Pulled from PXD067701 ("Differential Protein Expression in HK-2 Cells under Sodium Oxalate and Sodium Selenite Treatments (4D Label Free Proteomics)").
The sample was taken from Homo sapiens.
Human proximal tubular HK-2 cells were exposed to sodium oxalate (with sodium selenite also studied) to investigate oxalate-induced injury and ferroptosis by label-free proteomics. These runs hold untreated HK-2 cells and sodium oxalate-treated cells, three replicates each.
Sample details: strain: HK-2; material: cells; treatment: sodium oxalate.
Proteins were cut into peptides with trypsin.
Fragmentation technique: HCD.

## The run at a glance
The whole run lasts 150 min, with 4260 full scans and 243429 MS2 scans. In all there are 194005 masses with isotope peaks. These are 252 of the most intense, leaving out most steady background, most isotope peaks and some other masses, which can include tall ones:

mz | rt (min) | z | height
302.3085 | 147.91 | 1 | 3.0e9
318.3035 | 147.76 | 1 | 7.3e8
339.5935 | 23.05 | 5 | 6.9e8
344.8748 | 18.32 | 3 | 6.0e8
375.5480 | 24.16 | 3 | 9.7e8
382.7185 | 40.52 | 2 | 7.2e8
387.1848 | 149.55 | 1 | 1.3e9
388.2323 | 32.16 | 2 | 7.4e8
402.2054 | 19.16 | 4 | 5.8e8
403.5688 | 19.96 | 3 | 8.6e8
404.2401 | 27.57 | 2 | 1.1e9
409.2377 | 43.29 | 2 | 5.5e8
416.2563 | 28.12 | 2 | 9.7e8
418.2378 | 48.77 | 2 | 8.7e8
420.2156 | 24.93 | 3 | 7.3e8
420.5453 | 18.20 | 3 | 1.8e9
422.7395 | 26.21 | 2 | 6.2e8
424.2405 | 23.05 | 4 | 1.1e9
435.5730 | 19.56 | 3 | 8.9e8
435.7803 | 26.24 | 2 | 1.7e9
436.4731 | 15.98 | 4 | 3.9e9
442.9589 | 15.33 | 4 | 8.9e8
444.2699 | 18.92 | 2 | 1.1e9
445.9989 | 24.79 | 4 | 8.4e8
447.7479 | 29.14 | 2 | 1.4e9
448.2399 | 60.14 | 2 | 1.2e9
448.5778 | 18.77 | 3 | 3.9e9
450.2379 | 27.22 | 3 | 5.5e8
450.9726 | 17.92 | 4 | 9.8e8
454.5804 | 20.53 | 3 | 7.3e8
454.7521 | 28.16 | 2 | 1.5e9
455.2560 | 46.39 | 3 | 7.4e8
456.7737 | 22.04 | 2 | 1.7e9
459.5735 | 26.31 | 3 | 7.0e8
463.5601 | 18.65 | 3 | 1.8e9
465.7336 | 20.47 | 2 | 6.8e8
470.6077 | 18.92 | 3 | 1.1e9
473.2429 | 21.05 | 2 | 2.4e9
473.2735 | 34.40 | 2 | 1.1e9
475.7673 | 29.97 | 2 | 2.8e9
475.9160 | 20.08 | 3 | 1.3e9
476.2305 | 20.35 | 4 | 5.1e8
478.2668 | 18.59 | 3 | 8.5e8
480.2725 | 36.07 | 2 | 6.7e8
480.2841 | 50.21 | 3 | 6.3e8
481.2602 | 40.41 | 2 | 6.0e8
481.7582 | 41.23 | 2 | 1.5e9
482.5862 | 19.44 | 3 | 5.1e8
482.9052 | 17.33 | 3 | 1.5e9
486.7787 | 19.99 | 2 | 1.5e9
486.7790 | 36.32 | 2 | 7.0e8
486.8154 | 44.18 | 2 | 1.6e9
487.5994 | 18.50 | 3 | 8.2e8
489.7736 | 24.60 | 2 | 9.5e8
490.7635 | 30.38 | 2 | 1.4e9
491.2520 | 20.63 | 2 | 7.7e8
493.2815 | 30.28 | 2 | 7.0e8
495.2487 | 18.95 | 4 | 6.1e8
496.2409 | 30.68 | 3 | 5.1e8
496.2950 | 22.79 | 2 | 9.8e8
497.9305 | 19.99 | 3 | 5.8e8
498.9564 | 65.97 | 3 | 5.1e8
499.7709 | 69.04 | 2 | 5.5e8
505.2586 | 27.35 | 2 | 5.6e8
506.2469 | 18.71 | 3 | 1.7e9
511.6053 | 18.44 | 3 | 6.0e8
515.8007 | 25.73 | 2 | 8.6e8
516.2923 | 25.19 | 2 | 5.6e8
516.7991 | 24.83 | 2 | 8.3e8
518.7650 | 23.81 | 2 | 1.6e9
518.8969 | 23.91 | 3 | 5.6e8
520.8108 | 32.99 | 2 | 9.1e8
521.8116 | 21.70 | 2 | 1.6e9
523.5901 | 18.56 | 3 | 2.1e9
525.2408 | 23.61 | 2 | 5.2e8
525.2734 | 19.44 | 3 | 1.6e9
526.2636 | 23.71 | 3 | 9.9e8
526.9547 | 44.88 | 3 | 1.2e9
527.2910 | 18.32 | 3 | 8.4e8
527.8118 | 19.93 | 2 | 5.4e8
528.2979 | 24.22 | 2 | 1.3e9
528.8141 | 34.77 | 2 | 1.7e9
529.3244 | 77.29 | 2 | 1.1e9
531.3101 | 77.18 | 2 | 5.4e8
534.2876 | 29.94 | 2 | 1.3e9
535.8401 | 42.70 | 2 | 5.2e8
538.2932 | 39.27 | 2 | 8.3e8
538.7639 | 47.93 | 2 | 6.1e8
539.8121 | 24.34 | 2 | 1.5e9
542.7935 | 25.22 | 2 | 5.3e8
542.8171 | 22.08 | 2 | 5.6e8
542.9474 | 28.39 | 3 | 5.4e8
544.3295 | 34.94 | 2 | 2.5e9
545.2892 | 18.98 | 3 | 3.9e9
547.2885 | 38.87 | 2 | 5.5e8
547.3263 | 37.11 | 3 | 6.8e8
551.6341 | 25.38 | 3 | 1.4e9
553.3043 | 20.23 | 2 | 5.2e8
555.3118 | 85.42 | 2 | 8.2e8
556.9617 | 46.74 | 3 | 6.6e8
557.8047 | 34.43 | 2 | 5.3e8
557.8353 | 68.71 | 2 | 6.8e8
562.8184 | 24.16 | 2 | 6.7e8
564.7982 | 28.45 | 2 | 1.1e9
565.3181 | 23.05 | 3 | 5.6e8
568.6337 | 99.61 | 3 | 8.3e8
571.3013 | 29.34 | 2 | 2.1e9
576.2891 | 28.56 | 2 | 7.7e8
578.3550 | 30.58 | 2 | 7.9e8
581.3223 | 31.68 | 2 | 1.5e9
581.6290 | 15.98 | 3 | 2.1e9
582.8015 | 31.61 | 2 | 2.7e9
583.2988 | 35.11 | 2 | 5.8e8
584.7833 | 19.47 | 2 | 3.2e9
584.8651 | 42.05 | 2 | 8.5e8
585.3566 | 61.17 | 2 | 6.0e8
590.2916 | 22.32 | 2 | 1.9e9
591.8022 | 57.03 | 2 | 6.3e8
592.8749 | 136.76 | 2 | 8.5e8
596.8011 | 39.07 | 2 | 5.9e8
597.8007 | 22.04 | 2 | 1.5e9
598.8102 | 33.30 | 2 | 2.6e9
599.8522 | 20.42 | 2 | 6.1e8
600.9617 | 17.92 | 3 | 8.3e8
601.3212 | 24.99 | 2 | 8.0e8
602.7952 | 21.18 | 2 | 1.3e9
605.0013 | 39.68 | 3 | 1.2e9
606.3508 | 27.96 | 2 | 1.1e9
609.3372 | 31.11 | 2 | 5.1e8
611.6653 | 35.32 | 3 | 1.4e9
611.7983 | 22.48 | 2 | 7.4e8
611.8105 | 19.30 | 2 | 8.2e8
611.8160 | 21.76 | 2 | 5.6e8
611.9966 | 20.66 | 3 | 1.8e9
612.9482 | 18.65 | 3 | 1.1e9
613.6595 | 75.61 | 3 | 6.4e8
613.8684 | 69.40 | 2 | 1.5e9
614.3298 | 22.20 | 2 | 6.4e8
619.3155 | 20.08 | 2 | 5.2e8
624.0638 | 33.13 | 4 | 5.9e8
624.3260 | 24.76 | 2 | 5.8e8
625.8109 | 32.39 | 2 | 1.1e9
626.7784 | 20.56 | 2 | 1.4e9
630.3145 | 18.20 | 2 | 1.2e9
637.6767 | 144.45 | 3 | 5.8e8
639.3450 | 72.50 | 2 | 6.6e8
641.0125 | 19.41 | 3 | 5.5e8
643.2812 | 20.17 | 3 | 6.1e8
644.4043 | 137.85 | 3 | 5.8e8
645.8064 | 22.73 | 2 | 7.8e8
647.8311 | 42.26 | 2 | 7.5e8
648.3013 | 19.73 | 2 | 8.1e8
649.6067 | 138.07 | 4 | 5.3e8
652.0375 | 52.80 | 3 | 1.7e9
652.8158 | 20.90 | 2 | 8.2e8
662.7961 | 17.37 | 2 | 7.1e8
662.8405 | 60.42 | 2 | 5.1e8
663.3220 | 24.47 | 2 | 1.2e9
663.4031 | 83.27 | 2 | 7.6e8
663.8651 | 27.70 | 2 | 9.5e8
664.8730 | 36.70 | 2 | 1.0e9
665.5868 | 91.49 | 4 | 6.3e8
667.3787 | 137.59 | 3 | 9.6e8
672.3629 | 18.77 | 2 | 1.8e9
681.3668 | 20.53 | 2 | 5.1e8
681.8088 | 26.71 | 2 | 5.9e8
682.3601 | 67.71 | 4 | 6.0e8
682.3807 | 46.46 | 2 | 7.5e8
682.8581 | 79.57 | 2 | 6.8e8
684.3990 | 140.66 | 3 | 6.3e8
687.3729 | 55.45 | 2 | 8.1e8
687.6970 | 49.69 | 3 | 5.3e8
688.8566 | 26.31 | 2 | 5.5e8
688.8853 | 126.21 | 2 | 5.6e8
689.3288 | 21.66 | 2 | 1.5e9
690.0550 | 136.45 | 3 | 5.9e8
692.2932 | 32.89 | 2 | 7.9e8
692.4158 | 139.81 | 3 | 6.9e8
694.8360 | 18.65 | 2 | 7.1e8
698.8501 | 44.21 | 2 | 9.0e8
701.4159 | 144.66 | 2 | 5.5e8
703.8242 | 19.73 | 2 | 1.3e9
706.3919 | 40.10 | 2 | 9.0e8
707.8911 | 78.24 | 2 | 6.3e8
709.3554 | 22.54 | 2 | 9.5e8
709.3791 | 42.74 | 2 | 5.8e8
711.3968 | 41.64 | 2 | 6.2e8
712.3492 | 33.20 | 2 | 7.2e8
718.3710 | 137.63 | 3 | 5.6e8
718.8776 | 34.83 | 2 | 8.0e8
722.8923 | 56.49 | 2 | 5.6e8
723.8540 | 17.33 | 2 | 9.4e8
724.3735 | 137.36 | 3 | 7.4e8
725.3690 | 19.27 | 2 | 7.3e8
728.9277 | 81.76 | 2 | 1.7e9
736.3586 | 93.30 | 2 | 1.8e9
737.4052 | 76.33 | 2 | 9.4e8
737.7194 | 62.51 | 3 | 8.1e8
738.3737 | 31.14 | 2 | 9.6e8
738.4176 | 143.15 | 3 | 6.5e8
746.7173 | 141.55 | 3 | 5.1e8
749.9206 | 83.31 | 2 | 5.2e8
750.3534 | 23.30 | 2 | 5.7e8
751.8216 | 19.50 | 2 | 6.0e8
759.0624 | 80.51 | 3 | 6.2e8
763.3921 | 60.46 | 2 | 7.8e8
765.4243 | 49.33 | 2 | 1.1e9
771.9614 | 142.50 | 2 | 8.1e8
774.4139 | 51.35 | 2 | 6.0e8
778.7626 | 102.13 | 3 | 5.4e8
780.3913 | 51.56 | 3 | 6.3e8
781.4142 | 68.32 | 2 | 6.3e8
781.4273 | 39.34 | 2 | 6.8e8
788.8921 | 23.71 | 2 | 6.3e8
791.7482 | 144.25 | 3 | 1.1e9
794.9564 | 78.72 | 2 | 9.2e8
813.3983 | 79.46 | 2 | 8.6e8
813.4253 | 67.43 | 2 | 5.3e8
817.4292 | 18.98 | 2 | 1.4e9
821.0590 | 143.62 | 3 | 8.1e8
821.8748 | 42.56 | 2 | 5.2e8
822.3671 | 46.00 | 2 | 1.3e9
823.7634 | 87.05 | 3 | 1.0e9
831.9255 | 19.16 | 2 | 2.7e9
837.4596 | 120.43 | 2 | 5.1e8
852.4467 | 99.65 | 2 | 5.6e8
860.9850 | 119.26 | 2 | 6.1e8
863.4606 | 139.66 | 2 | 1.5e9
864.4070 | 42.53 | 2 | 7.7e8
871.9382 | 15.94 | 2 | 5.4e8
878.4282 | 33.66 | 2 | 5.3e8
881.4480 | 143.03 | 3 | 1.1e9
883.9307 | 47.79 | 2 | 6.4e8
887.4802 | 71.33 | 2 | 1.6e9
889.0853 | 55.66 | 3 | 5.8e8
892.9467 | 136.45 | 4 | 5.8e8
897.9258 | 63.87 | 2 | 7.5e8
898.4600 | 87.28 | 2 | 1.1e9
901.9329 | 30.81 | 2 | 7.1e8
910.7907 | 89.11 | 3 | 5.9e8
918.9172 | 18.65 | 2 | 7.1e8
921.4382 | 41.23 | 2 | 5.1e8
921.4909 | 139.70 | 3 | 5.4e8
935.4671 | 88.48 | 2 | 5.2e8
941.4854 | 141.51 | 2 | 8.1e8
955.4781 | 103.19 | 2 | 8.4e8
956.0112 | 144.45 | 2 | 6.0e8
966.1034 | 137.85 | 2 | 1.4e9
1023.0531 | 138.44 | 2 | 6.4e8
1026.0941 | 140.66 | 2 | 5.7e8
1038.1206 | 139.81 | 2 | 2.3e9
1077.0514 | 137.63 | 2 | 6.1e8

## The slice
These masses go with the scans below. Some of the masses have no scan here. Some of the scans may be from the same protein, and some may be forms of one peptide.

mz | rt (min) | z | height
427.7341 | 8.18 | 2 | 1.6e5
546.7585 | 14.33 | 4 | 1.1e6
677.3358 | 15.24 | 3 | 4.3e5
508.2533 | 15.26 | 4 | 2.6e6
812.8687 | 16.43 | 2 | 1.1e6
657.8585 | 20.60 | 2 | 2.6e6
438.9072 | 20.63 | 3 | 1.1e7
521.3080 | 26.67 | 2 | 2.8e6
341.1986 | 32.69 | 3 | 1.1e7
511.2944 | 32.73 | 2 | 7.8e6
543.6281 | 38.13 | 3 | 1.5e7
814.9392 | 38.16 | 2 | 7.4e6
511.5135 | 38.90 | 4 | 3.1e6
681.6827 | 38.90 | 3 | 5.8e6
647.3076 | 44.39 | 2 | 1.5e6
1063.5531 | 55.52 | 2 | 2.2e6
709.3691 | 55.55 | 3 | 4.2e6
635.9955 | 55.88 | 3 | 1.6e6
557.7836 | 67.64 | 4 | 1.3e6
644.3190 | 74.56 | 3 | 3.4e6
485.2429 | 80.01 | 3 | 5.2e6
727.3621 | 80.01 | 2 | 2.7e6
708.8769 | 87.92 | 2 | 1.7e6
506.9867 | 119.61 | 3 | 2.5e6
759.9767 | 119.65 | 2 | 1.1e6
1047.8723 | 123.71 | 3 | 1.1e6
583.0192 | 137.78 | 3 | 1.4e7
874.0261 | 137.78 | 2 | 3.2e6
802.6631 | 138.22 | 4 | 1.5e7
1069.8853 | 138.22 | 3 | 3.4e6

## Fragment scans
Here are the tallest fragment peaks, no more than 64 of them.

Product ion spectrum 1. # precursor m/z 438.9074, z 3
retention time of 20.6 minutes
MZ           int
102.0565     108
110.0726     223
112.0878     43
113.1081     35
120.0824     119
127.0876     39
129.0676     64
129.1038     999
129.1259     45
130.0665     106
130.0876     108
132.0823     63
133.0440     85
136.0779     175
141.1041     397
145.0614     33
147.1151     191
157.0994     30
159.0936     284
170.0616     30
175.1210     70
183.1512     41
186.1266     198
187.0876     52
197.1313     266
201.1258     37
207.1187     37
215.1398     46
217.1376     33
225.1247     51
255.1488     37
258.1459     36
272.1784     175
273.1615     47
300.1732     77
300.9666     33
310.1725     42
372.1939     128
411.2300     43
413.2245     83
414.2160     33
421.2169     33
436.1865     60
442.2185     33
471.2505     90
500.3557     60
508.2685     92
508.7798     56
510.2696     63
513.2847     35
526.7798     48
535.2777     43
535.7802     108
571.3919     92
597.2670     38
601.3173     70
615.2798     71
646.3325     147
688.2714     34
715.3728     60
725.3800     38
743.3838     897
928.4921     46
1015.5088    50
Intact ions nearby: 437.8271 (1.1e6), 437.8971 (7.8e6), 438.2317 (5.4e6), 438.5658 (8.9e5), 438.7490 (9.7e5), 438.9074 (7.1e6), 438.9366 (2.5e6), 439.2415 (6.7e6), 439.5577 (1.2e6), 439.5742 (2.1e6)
Call: IWSGKPPIC[Carbamidomethyl]EK (prob. 99%)
Protein: Membrane cofactor protein (CD46, P15529)
Peaks accounted for: {"y1-H2O": 129.10, "y6": 743.38, "imm(W)": 159.09, "y1": 147.12, "a2": 272.18, "y5": 646.33, "y6²⁺": 372.19, "imm(E)": 102.06, "y1-NH3": 130.09, "y2-NH3²⁺": 130.07, "y9²⁺": 508.27, "imm(C(cam))": 133.04, "b2": 300.17, "y10²⁺": 601.32, "y3": 436.19, "y9": 1015.51, "y8": 928.49, "y8³⁺": 310.17, "y6-H2O": 725.38, "y2-H2O": 258.15}

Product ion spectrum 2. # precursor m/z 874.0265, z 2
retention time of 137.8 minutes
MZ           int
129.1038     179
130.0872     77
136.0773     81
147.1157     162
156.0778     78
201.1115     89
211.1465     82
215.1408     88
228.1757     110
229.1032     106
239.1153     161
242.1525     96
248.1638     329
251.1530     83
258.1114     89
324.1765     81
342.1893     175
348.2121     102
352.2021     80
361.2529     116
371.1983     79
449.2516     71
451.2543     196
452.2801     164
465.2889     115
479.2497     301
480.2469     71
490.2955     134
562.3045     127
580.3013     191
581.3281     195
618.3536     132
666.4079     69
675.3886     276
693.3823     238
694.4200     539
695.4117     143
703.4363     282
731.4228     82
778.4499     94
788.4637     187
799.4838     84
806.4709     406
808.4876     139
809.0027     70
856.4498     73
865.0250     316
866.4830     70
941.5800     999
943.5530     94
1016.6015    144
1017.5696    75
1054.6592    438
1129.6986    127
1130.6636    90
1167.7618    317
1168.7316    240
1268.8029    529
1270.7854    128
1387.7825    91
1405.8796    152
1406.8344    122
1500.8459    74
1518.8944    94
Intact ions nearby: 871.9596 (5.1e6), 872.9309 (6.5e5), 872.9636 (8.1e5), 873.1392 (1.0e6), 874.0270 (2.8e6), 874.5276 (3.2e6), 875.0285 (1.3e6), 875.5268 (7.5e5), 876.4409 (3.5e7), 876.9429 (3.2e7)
Call: MPLHTIIPLLQELTK (prob. 99%)
Protein: WD repeat-containing protein 43 (WDR43, Q15061)
Peaks accounted for: {"y8": 941.58, "y12-H2O²⁺": 694.42, "y11": 1268.80, "y9": 1054.66, "b7": 806.47, "y2": 248.16, "y10": 1167.76, "p-H2O²⁺": 865.03, "b4": 479.25, "y12²⁺": 703.44, "b6": 693.38, "a4": 451.25, "b5": 580.30, "b7-H2O": 788.46, "y1-H2O": 129.10, "b3": 342.19, "y1": 147.12, "int. HT": 239.12, "y12": 1405.88, "b9": 1016.60, "y14²⁺": 808.49, "y4": 490.30, "y5": 618.35, "b10": 1129.70, "y3": 361.25, "int. LHTI": 465.29, "b2": 229.10, "int. LQ": 242.15, "int. QE": 258.11, "a2": 201.11, "int. TI": 215.14, "y14-H2O²⁺": 799.48, "int. LH": 251.15, "int. PL": 211.15, "b3-H2O": 324.18, "int. LHT": 352.20, "int. LQE": 371.20, "y1-NH3": 130.09}

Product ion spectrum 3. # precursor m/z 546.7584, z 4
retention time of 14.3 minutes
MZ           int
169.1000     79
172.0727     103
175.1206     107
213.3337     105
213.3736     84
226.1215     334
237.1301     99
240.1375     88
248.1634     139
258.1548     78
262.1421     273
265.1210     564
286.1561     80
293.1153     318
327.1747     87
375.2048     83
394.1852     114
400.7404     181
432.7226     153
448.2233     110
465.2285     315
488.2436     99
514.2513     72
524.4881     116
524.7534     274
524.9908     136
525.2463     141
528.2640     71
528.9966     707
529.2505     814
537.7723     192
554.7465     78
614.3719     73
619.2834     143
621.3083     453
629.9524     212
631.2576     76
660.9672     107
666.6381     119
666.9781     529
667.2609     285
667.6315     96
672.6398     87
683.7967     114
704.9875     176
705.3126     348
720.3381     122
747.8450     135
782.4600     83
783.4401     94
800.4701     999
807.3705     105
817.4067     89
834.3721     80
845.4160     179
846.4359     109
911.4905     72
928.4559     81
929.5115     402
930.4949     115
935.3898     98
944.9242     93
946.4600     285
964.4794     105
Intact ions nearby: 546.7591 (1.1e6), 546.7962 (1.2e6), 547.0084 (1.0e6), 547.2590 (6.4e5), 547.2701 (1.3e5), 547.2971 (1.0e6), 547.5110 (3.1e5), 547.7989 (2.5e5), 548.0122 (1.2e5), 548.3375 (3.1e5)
Call: APQTYEKEEDEDKGVAC[Carbamidomethyl]SK (prob. 99%)
Protein: AT-rich interactive domain-containing protein 1B (ARID1B, Q8NFD5)
Peaks accounted for: {"y18⁴⁺ 13C": 529.25, "y18⁴⁺": 529.00, "y6": 621.31, "b8-H2O²⁺": 465.23, "y16³⁺": 629.95, "y18³⁺": 704.99, "y8²⁺": 432.72, "y11²⁺": 619.28, "y13²⁺": 747.85, "y12²⁺": 683.80, "y3": 394.19, "y8-H2O": 846.44, "y9-H2O²⁺": 488.24, "y17³⁺": 672.64, "y7²⁺": 375.20, "b2": 169.10, "y10²⁺": 554.75}

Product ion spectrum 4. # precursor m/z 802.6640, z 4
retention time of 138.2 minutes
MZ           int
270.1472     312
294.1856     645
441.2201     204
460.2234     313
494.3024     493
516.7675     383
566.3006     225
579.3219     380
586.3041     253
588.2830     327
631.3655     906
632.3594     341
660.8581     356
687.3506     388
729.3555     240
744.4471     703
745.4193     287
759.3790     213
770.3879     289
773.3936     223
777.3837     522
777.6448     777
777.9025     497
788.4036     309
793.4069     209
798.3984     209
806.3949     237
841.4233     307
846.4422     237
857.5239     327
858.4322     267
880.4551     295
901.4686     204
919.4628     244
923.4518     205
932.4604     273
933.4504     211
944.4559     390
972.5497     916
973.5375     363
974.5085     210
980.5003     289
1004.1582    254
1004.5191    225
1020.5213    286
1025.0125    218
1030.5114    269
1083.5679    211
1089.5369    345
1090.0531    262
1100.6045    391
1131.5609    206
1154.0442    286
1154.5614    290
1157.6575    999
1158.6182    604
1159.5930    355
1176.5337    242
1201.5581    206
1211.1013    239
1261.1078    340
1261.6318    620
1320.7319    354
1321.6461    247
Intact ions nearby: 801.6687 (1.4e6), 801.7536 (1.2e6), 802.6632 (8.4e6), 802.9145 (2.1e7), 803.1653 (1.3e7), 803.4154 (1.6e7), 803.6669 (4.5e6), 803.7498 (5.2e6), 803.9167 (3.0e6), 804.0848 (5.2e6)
Call: TPAGNFVTLEEGKGDLEEYGQDLLHTVFK (prob. 99%)
Protein: Nicotinamide phosphoribosyltransferase (NAMPT, P43490)
Peaks accounted for: {"y8": 972.55, "y5": 631.37, "y6": 744.45, "y2": 294.19, "y4": 494.30, "y9": 1100.60, "b18²⁺": 944.46, "b7": 687.35, "y10²⁺": 579.32, "y11²⁺": 660.86, "y19²⁺": 1089.54, "y22²⁺": 1261.11, "b6": 588.28, "y7": 857.52, "b3": 270.15, "b8": 788.40, "b8-H2O": 770.39, "y20²⁺": 1154.04, "y16²⁺": 932.46, "b10": 1030.51, "int. PAGNFV": 586.30, "y14²⁺": 846.44, "b16-H2O²⁺": 806.39, "y18²⁺": 1025.01, "y9-NH3": 1083.57, "p-NH3⁴⁺": 798.40, "y16-H2O²⁺": 923.45, "b9": 901.47}

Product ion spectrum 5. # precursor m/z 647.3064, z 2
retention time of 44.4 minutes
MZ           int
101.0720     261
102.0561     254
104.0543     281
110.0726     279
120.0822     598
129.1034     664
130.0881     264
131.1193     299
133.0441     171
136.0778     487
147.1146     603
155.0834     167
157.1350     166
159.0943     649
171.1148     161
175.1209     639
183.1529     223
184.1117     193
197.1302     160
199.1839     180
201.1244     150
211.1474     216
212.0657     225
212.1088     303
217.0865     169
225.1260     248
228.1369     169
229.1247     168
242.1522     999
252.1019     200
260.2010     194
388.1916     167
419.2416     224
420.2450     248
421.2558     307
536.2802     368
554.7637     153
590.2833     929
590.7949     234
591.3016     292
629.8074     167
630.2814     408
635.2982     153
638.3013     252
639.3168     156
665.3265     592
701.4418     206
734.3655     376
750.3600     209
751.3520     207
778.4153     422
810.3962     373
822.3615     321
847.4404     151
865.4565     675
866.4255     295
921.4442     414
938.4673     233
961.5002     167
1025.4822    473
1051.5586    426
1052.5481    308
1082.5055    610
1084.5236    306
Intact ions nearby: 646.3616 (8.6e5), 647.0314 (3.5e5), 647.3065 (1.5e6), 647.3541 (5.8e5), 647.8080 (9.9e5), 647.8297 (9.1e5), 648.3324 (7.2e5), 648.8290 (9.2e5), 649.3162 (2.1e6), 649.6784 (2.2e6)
Call: NPGC[Carbamidomethyl]SLEDFVR (prob. 99%)
Protein: Rab3 GTPase-activating protein catalytic subunit (RAB3GAP1, Q15042)
Peaks accounted for: {"y10²⁺": 590.28, "y7": 865.46, "y1": 175.12, "y9": 1082.51, "imm(F)": 120.08, "y5": 665.33, "y8": 1025.48, "y6": 778.42, "y4": 536.28, "y3": 421.26, "b2": 212.11, "imm(E)": 102.06, "p-H2O²⁺": 638.30, "b3-NH3": 252.10, "a2": 184.11, "imm(C(cam))": 133.04, "y7-H2O": 847.44}

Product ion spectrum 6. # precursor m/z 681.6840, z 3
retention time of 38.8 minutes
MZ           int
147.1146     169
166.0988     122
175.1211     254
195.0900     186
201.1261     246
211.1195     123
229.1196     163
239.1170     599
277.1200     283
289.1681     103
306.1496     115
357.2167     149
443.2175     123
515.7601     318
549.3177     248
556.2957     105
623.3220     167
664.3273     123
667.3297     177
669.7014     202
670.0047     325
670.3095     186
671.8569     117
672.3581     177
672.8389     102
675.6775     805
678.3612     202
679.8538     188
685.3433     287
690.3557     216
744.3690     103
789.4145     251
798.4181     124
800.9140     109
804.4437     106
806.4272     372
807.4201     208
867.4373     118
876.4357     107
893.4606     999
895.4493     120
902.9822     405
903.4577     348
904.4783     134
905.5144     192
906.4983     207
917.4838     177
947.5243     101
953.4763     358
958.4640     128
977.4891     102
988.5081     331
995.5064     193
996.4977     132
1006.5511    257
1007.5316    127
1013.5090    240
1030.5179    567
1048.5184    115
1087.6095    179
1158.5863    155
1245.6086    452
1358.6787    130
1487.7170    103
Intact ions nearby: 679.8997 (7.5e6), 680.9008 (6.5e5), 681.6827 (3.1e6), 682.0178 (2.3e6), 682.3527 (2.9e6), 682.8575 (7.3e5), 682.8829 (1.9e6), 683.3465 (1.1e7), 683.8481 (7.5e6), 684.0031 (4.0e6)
Call: HTGFLEISQHSQEFINR (prob. 99%)
Protein: tRNA methyltransferase 10 homolog C (TRMT10C, Q7L0Y3)
Peaks accounted for: {"y7": 893.46, "p-H2O³⁺": 675.68, "b2": 239.12, "y8": 1030.52, "y10": 1245.61, "y6": 806.43, "y16²⁺": 953.48, "y8²⁺": 515.76, "b6": 685.34, "int. EF": 277.12, "y1": 175.12, "y4": 549.32, "int. IS": 201.13, "b9": 1013.51, "y5": 678.36, "b9-H2O": 995.51, "y11²⁺": 679.85, "b6-H2O": 667.33, "y9": 1158.59, "b9-NH3": 996.50, "y11": 1358.68, "b7": 798.42, "a2": 211.12, "b8-H2O": 867.44, "int. TGF": 306.15, "y13²⁺": 800.91, "y7-NH3": 876.44, "b5": 556.30, "y12²⁺": 744.37, "y2": 289.17, "y12": 1487.72}

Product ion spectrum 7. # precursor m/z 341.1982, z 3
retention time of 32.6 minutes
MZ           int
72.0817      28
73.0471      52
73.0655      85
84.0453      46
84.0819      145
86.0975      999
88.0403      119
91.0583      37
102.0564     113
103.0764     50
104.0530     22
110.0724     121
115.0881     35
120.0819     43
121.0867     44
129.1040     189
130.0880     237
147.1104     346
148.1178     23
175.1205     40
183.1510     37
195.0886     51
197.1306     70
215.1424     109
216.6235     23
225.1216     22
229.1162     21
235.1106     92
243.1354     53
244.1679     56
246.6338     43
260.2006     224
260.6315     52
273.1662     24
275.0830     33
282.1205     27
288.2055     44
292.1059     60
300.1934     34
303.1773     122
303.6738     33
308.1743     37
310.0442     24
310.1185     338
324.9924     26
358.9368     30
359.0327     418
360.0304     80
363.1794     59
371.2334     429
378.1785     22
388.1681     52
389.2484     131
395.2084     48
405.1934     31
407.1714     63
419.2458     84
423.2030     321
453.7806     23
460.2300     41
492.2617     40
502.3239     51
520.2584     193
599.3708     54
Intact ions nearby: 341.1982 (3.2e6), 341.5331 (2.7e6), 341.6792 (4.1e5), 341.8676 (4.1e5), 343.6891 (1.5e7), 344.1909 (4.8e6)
Call: DGHLPIEIK (prob. 98%)
Protein: Nicotinamide phosphoribosyltransferase (NAMPT, P43490)
Peaks accounted for: {"imm(L/I)": 86.10, "y3-H2O": 371.23, "y1": 147.11, "b3": 310.12, "b4": 423.20, "y1-NH3": 130.09, "y2": 260.20, "b5": 520.26, "y1-H2O": 129.10, "imm(K-NH3)": 84.08, "y3": 389.25, "imm(H)": 110.07, "a1": 88.04, "imm(E)": 102.06, "int. IE-CO": 215.14, "b3-H2O": 292.11, "y5": 599.37, "int. IE": 243.14, "b5²⁺": 260.63, "int. GH": 195.09, "y4": 502.32, "a4": 395.21, "imm(E-H2O)": 84.05, "a5": 492.26, "b6-H2O²⁺": 308.17, "y5²⁺": 300.19, "b4-H2O": 405.19, "a3": 282.12, "y8²⁺": 453.78}

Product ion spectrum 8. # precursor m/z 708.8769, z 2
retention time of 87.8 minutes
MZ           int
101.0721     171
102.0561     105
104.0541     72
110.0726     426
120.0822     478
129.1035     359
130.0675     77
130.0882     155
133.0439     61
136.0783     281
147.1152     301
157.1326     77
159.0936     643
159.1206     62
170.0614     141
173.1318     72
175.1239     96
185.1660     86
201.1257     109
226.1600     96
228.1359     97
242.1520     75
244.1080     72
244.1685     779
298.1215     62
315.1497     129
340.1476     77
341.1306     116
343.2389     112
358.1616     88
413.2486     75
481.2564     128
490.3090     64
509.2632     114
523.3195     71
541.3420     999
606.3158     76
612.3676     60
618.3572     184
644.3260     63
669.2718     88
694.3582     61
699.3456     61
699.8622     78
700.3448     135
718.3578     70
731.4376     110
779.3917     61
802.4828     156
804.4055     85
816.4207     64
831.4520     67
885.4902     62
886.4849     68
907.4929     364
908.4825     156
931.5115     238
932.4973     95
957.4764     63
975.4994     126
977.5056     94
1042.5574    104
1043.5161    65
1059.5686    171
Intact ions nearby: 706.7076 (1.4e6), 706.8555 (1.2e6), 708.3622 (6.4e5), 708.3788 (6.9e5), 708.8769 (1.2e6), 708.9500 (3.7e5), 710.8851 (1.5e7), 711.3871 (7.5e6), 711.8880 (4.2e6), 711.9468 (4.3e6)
Call: GNWQEALQFVPK (prob. 99%)
Protein: tRNA methyltransferase 10 homolog C (TRMT10C, Q7L0Y3)
Peaks accounted for: {"y2": 244.17, "imm(W)": 159.09, "imm(F)": 120.08, "y1-H2O": 129.10, "y1": 147.12, "y8": 931.51, "y5": 618.36, "y9": 1059.57, "imm(Q)": 101.07, "y7": 802.48, "y1-NH3": 130.09, "p-NH3²⁺": 700.34, "b3-NH3": 341.13, "y3": 343.24, "y6": 731.44, "imm(E)": 102.06, "y9-NH3": 1042.56, "b6-NH3": 669.27, "p-H2O²⁺": 699.86, "y4": 490.31}

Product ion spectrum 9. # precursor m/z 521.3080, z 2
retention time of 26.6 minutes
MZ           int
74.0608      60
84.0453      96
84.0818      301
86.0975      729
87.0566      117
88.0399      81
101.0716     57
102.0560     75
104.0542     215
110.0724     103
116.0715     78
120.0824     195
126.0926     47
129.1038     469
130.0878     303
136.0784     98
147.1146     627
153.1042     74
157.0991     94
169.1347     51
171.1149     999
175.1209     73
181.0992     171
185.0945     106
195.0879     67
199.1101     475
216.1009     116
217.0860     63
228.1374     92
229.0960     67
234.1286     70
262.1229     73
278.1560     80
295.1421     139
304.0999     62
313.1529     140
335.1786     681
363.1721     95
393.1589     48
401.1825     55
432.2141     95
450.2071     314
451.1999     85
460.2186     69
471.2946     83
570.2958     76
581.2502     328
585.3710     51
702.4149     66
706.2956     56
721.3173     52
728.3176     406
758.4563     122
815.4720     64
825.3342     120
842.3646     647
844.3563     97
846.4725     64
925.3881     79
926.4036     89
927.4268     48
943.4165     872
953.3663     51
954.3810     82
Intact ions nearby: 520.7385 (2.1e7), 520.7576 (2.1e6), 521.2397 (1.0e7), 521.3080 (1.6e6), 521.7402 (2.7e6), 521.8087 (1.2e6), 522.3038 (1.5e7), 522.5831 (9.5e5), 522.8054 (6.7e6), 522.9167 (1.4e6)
Call: no reliable match

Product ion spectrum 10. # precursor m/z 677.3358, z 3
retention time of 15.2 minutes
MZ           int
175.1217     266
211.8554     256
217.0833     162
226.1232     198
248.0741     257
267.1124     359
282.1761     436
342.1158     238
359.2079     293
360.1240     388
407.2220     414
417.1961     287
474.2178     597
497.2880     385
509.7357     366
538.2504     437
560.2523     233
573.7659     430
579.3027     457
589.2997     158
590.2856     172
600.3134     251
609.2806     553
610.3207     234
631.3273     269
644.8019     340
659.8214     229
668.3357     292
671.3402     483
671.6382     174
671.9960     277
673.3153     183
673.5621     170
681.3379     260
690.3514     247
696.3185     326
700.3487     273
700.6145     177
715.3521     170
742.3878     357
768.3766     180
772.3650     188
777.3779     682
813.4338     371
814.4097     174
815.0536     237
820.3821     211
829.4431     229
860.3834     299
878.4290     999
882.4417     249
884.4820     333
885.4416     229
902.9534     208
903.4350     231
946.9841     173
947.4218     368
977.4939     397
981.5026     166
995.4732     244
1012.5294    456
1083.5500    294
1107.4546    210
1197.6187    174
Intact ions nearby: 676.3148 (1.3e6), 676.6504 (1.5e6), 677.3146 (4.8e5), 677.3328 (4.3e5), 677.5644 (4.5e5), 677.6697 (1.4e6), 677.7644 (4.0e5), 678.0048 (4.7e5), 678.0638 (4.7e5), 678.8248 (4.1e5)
Call: HELNMAHNAGAAAAAGTHSAK (prob. 99%)
Protein: AT-rich interactive domain-containing protein 1B (ARID1B, Q8NFD5)
Peaks accounted for: {"b8²⁺": 474.22, "b12²⁺": 609.28, "y7": 671.34, "y12": 1012.53, "b10²⁺": 538.25, "b11²⁺": 573.77, "y9²⁺": 407.22, "y9": 813.43, "b8": 947.42, "b9²⁺": 509.74, "b2": 267.11, "y8": 742.39, "b13²⁺": 644.80, "y10": 884.48, "b6": 696.32, "y13": 1083.55, "b7²⁺": 417.20, "y6": 600.31, "y19²⁺": 882.44, "y14": 1197.62, "y20²⁺": 946.98}
Likely co-fragmented peptide: ETM[Oxidation]VTSTTEPSR, charge 2, m/z 677.82; its peaks: y1 175.12, y3 359.21, y5 589.30, y6 690.35, y7 777.38, y8 878.43

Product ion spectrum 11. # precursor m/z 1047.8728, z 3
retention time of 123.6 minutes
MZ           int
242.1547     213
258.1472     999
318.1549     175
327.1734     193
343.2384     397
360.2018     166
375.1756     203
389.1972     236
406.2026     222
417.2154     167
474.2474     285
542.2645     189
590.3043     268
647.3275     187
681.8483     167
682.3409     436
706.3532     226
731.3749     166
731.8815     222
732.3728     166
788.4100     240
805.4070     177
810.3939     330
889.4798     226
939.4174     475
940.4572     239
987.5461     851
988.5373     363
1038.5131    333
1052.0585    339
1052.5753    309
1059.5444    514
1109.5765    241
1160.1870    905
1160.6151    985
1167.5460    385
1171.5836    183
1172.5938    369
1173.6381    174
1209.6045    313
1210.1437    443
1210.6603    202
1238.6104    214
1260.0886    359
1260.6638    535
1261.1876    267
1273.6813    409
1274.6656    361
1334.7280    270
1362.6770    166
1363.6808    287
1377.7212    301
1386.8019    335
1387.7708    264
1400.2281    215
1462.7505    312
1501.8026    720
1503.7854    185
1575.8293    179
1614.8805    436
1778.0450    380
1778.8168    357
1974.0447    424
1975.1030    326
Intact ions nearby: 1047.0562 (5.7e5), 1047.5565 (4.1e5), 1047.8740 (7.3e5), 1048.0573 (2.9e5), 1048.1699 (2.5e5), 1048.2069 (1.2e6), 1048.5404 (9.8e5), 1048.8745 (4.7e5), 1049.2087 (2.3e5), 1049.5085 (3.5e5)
Call: SAVMSFTVTDEPVYIDLTLSENKEEPVK (prob. 90%)
Protein: WD repeat-containing protein 43 (WDR43, Q15061)
Peaks accounted for: {"b3": 258.15, "y17²⁺": 987.55, "y13": 1501.80, "y9": 1059.54, "y14": 1614.88, "y17": 1974.04, "y11": 1273.68, "y3": 343.24, "y18²⁺": 1052.06, "y19²⁺": 1109.58, "b4": 389.20, "y15²⁺": 889.48, "b8-H2O": 805.41, "int. VMS": 318.15}

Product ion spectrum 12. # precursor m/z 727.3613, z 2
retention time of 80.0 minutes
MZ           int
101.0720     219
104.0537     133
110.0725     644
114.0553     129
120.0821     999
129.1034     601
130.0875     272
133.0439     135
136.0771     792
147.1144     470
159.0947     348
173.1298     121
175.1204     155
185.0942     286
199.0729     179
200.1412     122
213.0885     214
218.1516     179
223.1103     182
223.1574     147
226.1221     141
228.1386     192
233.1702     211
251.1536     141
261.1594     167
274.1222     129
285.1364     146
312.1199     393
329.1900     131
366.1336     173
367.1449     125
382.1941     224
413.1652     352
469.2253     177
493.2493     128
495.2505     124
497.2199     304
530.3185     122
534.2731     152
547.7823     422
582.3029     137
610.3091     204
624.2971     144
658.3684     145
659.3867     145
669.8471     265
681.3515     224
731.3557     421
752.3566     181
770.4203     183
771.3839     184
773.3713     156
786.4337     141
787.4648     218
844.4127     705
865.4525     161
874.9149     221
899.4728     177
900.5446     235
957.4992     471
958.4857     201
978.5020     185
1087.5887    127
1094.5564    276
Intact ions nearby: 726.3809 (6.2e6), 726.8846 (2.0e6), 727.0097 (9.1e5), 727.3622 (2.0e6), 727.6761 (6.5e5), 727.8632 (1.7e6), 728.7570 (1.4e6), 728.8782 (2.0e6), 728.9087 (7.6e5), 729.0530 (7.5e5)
Call: DPFHIYFC[Carbamidomethyl]NLK (prob. 99%)
Protein: tRNA methyltransferase 10 homolog C (TRMT10C, Q7L0Y3)
Peaks accounted for: {"imm(F)": 120.08, "imm(Y)": 136.08, "y6": 844.41, "imm(H)": 110.07, "y1-H2O": 129.10, "y7": 957.50, "y1": 147.11, "y8²⁺": 547.78, "b4": 497.22, "a2": 185.09, "y8": 1094.56, "y1-NH3": 130.09, "y10²⁺": 669.85, "int. PFH": 382.19, "y5": 681.35, "b2": 213.09, "b5": 610.31, "int. NL": 228.14, "a4": 469.23, "b6": 773.37, "y4": 534.27, "int. HI-CO": 223.16, "int. FH": 285.14, "int. HI": 251.15, "imm(C(cam))": 133.04, "int. NL-CO": 200.14}

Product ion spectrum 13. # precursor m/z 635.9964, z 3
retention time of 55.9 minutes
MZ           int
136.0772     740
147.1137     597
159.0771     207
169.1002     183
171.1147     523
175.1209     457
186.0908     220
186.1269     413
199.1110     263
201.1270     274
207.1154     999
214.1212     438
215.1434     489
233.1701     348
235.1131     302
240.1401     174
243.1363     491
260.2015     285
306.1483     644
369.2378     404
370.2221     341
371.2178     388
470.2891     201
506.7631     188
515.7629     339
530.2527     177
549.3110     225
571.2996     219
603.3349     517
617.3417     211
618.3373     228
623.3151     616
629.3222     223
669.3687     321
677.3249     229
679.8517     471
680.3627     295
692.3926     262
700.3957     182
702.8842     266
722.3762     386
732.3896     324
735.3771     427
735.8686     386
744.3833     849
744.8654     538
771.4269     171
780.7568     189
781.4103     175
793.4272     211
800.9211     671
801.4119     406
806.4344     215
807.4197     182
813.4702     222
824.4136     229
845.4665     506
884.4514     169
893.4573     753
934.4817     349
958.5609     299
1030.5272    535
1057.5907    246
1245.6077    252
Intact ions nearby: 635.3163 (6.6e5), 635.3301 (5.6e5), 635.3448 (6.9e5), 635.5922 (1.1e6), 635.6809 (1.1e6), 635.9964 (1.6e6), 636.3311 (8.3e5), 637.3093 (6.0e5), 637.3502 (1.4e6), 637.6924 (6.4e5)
Compared with scan 6, the neutral mass is about 137.06 Da lighter. Shared peaks include that scan's y1, y7, y8, y8²⁺, y10, y11²⁺ and y13²⁺.
Call: TGFLEISQHSQEFINR (prob. 99%)
Protein: tRNA methyltransferase 10 homolog C (TRMT10C, Q7L0Y3)
Peaks accounted for: {"y7": 893.46, "y13²⁺": 800.92, "b3": 306.15, "y10²⁺": 623.32, "y8": 1030.53, "y11²⁺": 679.85, "y1": 175.12, "y8²⁺": 515.76, "y10": 1245.61, "b2": 159.08}

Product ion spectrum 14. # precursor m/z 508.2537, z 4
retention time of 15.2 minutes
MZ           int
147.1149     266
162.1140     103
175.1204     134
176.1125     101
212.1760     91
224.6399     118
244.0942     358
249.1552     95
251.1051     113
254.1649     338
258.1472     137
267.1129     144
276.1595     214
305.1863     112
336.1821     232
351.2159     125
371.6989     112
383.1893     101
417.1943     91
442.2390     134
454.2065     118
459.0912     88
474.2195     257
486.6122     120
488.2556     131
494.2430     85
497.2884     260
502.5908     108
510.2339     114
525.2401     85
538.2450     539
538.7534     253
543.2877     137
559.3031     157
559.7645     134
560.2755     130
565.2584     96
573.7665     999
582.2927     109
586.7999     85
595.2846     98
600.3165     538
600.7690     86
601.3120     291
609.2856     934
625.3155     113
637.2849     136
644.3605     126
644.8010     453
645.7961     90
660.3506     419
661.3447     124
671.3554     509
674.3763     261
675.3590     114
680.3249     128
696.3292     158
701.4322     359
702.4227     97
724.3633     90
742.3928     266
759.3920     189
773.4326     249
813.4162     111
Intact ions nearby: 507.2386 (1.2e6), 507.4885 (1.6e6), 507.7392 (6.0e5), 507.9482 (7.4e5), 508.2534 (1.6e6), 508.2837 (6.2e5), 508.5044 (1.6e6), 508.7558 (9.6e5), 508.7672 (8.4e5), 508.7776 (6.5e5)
Same neutral mass as scan 10, at another charge and at about the same time. The peaks in common include scan 10's b8²⁺, b10²⁺, b11²⁺, b12²⁺, b13²⁺, y6, y7 and y8.
Call: HELNMAHNAGAAAAAGTHSAK (prob. 99%)
Protein: AT-rich interactive domain-containing protein 1B (ARID1B, Q8NFD5)
Peaks accounted for: {"b11²⁺": 573.77, "b12²⁺": 609.29, "b10²⁺": 538.25, "y6": 600.32, "y7": 671.36, "b13²⁺": 644.80, "y1": 147.11, "y8": 742.39, "b8²⁺": 474.22, "y7²⁺": 336.18, "b6": 696.33, "b2": 267.11, "y5": 543.29, "y4": 442.24, "b14²⁺": 680.32, "y8²⁺": 371.70, "y3": 305.19, "b11-NH3²⁺": 565.26, "b7²⁺": 417.19, "b12-NH3²⁺": 600.77, "b4": 494.24}

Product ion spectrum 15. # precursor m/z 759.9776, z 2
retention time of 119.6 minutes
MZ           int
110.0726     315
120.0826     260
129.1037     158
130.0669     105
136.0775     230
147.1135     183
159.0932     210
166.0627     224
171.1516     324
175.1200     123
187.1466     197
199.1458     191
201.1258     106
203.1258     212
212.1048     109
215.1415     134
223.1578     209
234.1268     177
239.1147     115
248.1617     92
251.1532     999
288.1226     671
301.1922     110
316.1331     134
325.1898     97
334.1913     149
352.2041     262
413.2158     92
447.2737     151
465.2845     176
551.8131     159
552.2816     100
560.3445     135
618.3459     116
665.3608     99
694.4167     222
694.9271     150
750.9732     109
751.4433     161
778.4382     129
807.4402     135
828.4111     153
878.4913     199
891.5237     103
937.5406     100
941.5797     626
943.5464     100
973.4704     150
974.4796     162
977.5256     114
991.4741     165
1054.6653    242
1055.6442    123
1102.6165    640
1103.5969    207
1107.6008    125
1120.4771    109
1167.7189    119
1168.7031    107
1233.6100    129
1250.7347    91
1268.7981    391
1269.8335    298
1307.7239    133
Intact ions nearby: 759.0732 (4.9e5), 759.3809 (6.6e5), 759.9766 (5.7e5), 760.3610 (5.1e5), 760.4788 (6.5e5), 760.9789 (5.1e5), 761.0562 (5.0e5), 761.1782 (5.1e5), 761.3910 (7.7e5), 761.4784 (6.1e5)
Against scan 2, this peptide measures about 228.10 Da lighter. Shared peaks include scan 2's y1, y2, y5, y8, y9 and y11. Moved by the same mass: that scan's b4 to 251.15 (b2 here), b5 to 352.20 (b3 here), b6 to 465.28 (b4 here).
Call: LHTIIPLLQELTK (prob. 99%)
Protein: WD repeat-containing protein 43 (WDR43, Q15061)
Peaks accounted for: {"b2": 251.15, "y8": 941.58, "y11": 1268.80, "imm(H)": 110.07, "b3": 352.20, "y9": 1054.67, "y12-H2O²⁺": 694.42, "a2": 223.16, "y1": 147.11, "b4": 465.28, "p-NH3²⁺": 751.44, "y1-H2O": 129.10, "b4-H2O": 447.27, "y12-NH3²⁺": 694.93, "b3-H2O": 334.19, "b5-H2O": 560.34, "y10": 1167.72, "y5": 618.35, "p-H2O²⁺": 750.97, "y2": 248.16}

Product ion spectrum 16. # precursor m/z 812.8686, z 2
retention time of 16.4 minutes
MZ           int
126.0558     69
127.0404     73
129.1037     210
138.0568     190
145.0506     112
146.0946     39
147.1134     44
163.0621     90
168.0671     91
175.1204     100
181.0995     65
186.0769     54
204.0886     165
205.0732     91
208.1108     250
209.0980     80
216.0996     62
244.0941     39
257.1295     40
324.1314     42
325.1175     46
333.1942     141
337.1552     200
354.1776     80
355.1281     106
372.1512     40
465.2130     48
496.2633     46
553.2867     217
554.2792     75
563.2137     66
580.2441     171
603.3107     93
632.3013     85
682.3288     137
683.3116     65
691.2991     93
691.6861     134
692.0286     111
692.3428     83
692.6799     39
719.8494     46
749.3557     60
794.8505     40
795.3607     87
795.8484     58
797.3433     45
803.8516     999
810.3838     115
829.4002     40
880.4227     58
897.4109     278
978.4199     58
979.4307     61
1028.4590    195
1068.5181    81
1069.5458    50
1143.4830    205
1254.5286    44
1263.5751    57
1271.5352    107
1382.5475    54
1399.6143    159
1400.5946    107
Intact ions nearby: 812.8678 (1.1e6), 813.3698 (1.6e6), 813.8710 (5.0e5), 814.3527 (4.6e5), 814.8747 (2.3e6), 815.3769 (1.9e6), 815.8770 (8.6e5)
Call: QPQQDMSQEGYGTR (prob. 99%)
Protein: AT-rich interactive domain-containing protein 1B (ARID1B, Q8NFD5)
Peaks accounted for: {"p-H2O²⁺": 803.85, "y8": 897.41, "b2-H2O": 208.11, "y5": 553.29, "y10": 1143.48, "b3-NH3": 337.16, "y9": 1028.46, "b5-NH3": 580.24, "y12": 1399.61, "y3": 333.19, "y6": 682.33, "y7": 810.38, "y11": 1271.54, "y1": 175.12, "y12-H2O²⁺": 691.30, "b3": 354.18, "b2-NH3": 209.10, "int. SQ": 216.10, "y12-NH3": 1382.55, "b4-NH3": 465.21, "y4": 496.26, "b7-H2O": 797.34, "y11-NH3": 1254.53, "int. QQ": 257.13, "int. QD": 244.09}

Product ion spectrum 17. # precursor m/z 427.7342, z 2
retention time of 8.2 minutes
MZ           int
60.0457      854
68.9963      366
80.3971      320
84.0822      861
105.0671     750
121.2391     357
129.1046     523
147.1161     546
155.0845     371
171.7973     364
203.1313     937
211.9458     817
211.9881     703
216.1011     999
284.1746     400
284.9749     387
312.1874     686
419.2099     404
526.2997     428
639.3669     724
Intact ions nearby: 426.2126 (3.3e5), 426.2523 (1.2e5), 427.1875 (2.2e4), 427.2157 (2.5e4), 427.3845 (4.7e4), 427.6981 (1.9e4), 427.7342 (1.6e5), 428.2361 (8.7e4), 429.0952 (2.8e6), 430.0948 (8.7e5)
Call: SQDVLHR (prob. 60%)
Protein: Protein MON2 homolog (MON2, Q7Z3U7), if the peptide is right
Peaks accounted for: {"b2": 216.10, "imm(S)": 60.05, "y5": 639.37, "p-NH3²⁺": 419.21}

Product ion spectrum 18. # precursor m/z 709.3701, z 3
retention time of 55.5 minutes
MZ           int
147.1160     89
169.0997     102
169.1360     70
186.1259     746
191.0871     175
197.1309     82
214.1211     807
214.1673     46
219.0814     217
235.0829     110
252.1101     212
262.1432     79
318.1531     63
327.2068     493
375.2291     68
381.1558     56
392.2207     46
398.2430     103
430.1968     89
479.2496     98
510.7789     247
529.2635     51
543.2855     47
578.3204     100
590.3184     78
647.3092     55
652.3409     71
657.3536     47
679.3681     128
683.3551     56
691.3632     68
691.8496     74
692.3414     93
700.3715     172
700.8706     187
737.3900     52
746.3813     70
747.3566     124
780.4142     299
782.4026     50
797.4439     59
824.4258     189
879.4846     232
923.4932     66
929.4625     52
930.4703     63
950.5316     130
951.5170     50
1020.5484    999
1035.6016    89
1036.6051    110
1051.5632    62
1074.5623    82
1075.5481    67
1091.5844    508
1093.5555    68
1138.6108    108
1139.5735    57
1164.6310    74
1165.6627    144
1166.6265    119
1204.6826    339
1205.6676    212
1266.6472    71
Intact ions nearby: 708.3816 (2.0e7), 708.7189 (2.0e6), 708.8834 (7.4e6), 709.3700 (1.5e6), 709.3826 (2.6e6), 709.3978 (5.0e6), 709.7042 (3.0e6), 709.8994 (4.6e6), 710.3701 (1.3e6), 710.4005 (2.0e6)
Call: SMVSENVIQSTAVTTVSSGTK (prob. 99%)
Protein: Aminoacyl tRNA synthase complex-interacting multifunctional protein 1 (AIMP1, Q12904)
Peaks accounted for: {"y8": 780.41, "y9": 879.48, "b2": 219.08, "a2": 191.09, "y10": 950.53, "y7": 679.37, "y12": 1138.61, "y6": 578.32, "y5": 479.25, "y1": 147.12, "y13": 1266.65, "b3": 318.15, "y11": 1051.56, "y4": 392.22}

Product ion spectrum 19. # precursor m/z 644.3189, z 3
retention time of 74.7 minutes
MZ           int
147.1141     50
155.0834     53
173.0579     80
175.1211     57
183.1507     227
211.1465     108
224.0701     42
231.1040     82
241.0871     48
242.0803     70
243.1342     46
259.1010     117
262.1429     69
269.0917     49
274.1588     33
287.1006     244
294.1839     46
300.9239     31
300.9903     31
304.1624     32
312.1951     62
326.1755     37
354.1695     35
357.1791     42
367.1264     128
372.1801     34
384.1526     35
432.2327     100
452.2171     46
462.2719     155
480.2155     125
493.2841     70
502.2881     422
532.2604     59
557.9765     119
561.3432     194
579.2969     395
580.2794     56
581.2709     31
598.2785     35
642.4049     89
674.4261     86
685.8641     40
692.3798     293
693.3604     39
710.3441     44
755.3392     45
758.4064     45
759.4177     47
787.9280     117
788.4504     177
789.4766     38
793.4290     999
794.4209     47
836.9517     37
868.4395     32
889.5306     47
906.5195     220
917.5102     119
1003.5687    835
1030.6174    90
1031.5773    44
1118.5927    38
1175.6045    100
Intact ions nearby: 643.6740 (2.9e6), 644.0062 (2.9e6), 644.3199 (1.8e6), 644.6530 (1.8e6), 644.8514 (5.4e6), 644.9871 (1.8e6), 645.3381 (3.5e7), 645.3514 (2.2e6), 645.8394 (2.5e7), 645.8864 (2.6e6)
Call: unknown

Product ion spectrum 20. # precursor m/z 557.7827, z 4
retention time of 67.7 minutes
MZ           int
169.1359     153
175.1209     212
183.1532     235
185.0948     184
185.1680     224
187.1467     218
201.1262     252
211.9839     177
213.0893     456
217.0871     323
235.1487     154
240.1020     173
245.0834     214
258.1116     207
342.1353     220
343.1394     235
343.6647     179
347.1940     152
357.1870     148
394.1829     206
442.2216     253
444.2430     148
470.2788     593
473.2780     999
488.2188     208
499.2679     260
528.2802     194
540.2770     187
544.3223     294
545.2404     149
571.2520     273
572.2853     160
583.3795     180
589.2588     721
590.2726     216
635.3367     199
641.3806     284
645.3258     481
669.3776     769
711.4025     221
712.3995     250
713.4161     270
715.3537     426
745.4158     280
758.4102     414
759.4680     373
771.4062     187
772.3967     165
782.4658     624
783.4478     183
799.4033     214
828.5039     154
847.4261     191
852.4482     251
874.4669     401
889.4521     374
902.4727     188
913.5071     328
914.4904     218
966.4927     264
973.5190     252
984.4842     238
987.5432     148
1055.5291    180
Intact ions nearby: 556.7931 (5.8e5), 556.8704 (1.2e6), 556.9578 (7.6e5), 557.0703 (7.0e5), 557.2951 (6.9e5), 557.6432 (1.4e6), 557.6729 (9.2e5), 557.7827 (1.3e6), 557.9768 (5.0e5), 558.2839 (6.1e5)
Call: SRDETPLC[Carbamidomethyl]TIAHWQDSLAK (prob. 90%)
Protein: AT-rich interactive domain-containing protein 1B (ARID1B, Q8NFD5)
Peaks accounted for: {"b5": 589.26, "y12²⁺": 715.35, "b5-H2O": 571.25, "y8-H2O": 966.49, "y2-NH3": 201.13, "y8": 984.48, "b3-NH3": 342.14, "b7": 799.40, "b4": 488.22, "y11²⁺": 635.34, "y9²⁺": 528.28, "y7": 847.43, "a7": 771.41, "y9": 1055.53, "b6²⁺": 343.66}

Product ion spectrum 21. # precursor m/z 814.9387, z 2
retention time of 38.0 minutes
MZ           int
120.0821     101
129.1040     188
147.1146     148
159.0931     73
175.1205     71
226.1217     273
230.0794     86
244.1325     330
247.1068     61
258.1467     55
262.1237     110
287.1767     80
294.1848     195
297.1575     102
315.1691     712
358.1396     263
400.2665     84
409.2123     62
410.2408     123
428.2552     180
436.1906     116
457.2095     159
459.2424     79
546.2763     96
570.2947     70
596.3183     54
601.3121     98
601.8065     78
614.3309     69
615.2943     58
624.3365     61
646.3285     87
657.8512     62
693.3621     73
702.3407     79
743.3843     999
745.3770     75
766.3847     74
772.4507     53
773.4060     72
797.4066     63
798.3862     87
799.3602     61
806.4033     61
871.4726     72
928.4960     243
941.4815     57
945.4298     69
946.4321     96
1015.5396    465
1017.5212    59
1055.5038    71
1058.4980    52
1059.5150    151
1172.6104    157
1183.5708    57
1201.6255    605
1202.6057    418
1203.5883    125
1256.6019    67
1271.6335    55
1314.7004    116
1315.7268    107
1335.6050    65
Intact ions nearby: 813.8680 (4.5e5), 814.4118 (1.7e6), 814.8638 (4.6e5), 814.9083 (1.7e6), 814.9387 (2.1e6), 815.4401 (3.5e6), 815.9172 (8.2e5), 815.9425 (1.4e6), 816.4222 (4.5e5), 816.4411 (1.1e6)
Compared with scan 1, the neutral mass is about 314.16 Da heavier. Recurring here: that scan's y1, y3, y5, y6, y8 and y10²⁺. Shifted by that mass: that scan's b2 to 614.33 (b6 here).
Call: GSVAIWSGKPPIC[Carbamidomethyl]EK (prob. 99%)
Protein: Membrane cofactor protein (CD46, P15529)
Peaks accounted for: {"y6": 743.38, "b4": 315.17, "y10": 1201.63, "y9": 1015.54, "b3": 244.13, "b3-H2O": 226.12, "y8": 928.50, "y1-H2O": 129.10, "b5": 428.26, "y1": 147.11, "b5-H2O": 410.24, "y11": 1314.70, "y3": 436.19, "b4-H2O": 297.16, "y10²⁺": 601.31, "y5": 646.33, "a4": 287.18, "int. WSGK": 459.24, "imm(W)": 159.09, "y12²⁺": 693.36, "y7": 871.47, "b6": 614.33, "y11²⁺": 657.85, "y2-H2O": 258.15, "b6-H2O": 596.32}

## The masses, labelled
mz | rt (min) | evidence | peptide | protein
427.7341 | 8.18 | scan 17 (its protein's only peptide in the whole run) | SQDVLHR (uncertain) | MON2, if the peptide is right (rests on one peptide)
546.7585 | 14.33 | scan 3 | APQTYEKEEDEDKGVAC[Carbamidomethyl]SK | ARID1B
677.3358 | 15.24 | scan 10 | HELNMAHNAGAAAAAGTHSAK | ARID1B
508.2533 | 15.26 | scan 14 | HELNMAHNAGAAAAAGTHSAK | ARID1B
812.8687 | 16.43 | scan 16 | QPQQDMSQEGYGTR | ARID1B
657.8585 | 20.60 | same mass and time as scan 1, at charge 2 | IWSGKPPIC[Carbamidomethyl]EK | CD46
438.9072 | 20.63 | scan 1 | IWSGKPPIC[Carbamidomethyl]EK | CD46
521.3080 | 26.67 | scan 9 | unlabelled | -
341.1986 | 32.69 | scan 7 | DGHLPIEIK | NAMPT
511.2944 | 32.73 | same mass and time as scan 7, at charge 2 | DGHLPIEIK | NAMPT
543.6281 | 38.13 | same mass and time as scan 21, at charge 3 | GSVAIWSGKPPIC[Carbamidomethyl]EK | CD46
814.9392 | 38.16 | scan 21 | GSVAIWSGKPPIC[Carbamidomethyl]EK | CD46
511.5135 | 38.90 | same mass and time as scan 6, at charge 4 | HTGFLEISQHSQEFINR | TRMT10C
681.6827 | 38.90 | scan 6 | HTGFLEISQHSQEFINR | TRMT10C
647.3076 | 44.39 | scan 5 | NPGC[Carbamidomethyl]SLEDFVR | RAB3GAP1
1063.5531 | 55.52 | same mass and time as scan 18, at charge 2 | SMVSENVIQSTAVTTVSSGTK | AIMP1
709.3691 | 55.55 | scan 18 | SMVSENVIQSTAVTTVSSGTK | AIMP1
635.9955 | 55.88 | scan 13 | TGFLEISQHSQEFINR | TRMT10C
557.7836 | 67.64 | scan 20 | SRDETPLC[Carbamidomethyl]TIAHWQDSLAK | ARID1B
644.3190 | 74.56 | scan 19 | unlabelled | -
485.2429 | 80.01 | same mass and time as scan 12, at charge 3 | DPFHIYFC[Carbamidomethyl]NLK | TRMT10C
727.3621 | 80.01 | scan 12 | DPFHIYFC[Carbamidomethyl]NLK | TRMT10C
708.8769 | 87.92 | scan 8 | GNWQEALQFVPK | TRMT10C
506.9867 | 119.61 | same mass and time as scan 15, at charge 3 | LHTIIPLLQELTK | WDR43
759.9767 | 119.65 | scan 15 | LHTIIPLLQELTK | WDR43
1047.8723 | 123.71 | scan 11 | SAVMSFTVTDEPVYIDLTLSENKEEPVK | WDR43
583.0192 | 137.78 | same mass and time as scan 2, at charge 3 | MPLHTIIPLLQELTK | WDR43
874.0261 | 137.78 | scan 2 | MPLHTIIPLLQELTK | WDR43
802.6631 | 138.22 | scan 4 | TPAGNFVTLEEGKGDLEEYGQDLLHTVFK | NAMPT
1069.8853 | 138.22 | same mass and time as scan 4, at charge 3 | TPAGNFVTLEEGKGDLEEYGQDLLHTVFK | NAMPT

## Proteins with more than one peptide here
- Scans 1 and 21: 2 peptides of Membrane cofactor protein (CD46, P15529). These scans cover residues 145-159 of its 392 residues.
- Scans 2, 11 and 15: 3 peptides of WD repeat-containing protein 43 (WDR43, Q15061). These scans cover residues 259-286 and 497-511 of its 677 residues.
- Scans 3, 10, 14, 16 and 20: 4 peptides of AT-rich interactive domain-containing protein 1B (ARID1B, Q8NFD5). These scans cover residues 80-100, 709-722, 1995-2013 and 2061-2079 of its 2319 residues.
- Scans 4 and 7: 2 peptides of Nicotinamide phosphoribosyltransferase (NAMPT, P43490). These scans cover residues 109-117 and 435-463 of its 491 residues.
- Scans 6, 8, 12 and 13: 4 peptides of tRNA methyltransferase 10 homolog C (TRMT10C, Q7L0Y3). These scans cover residues 239-249, 367-378 and 381-397 of its 403 residues.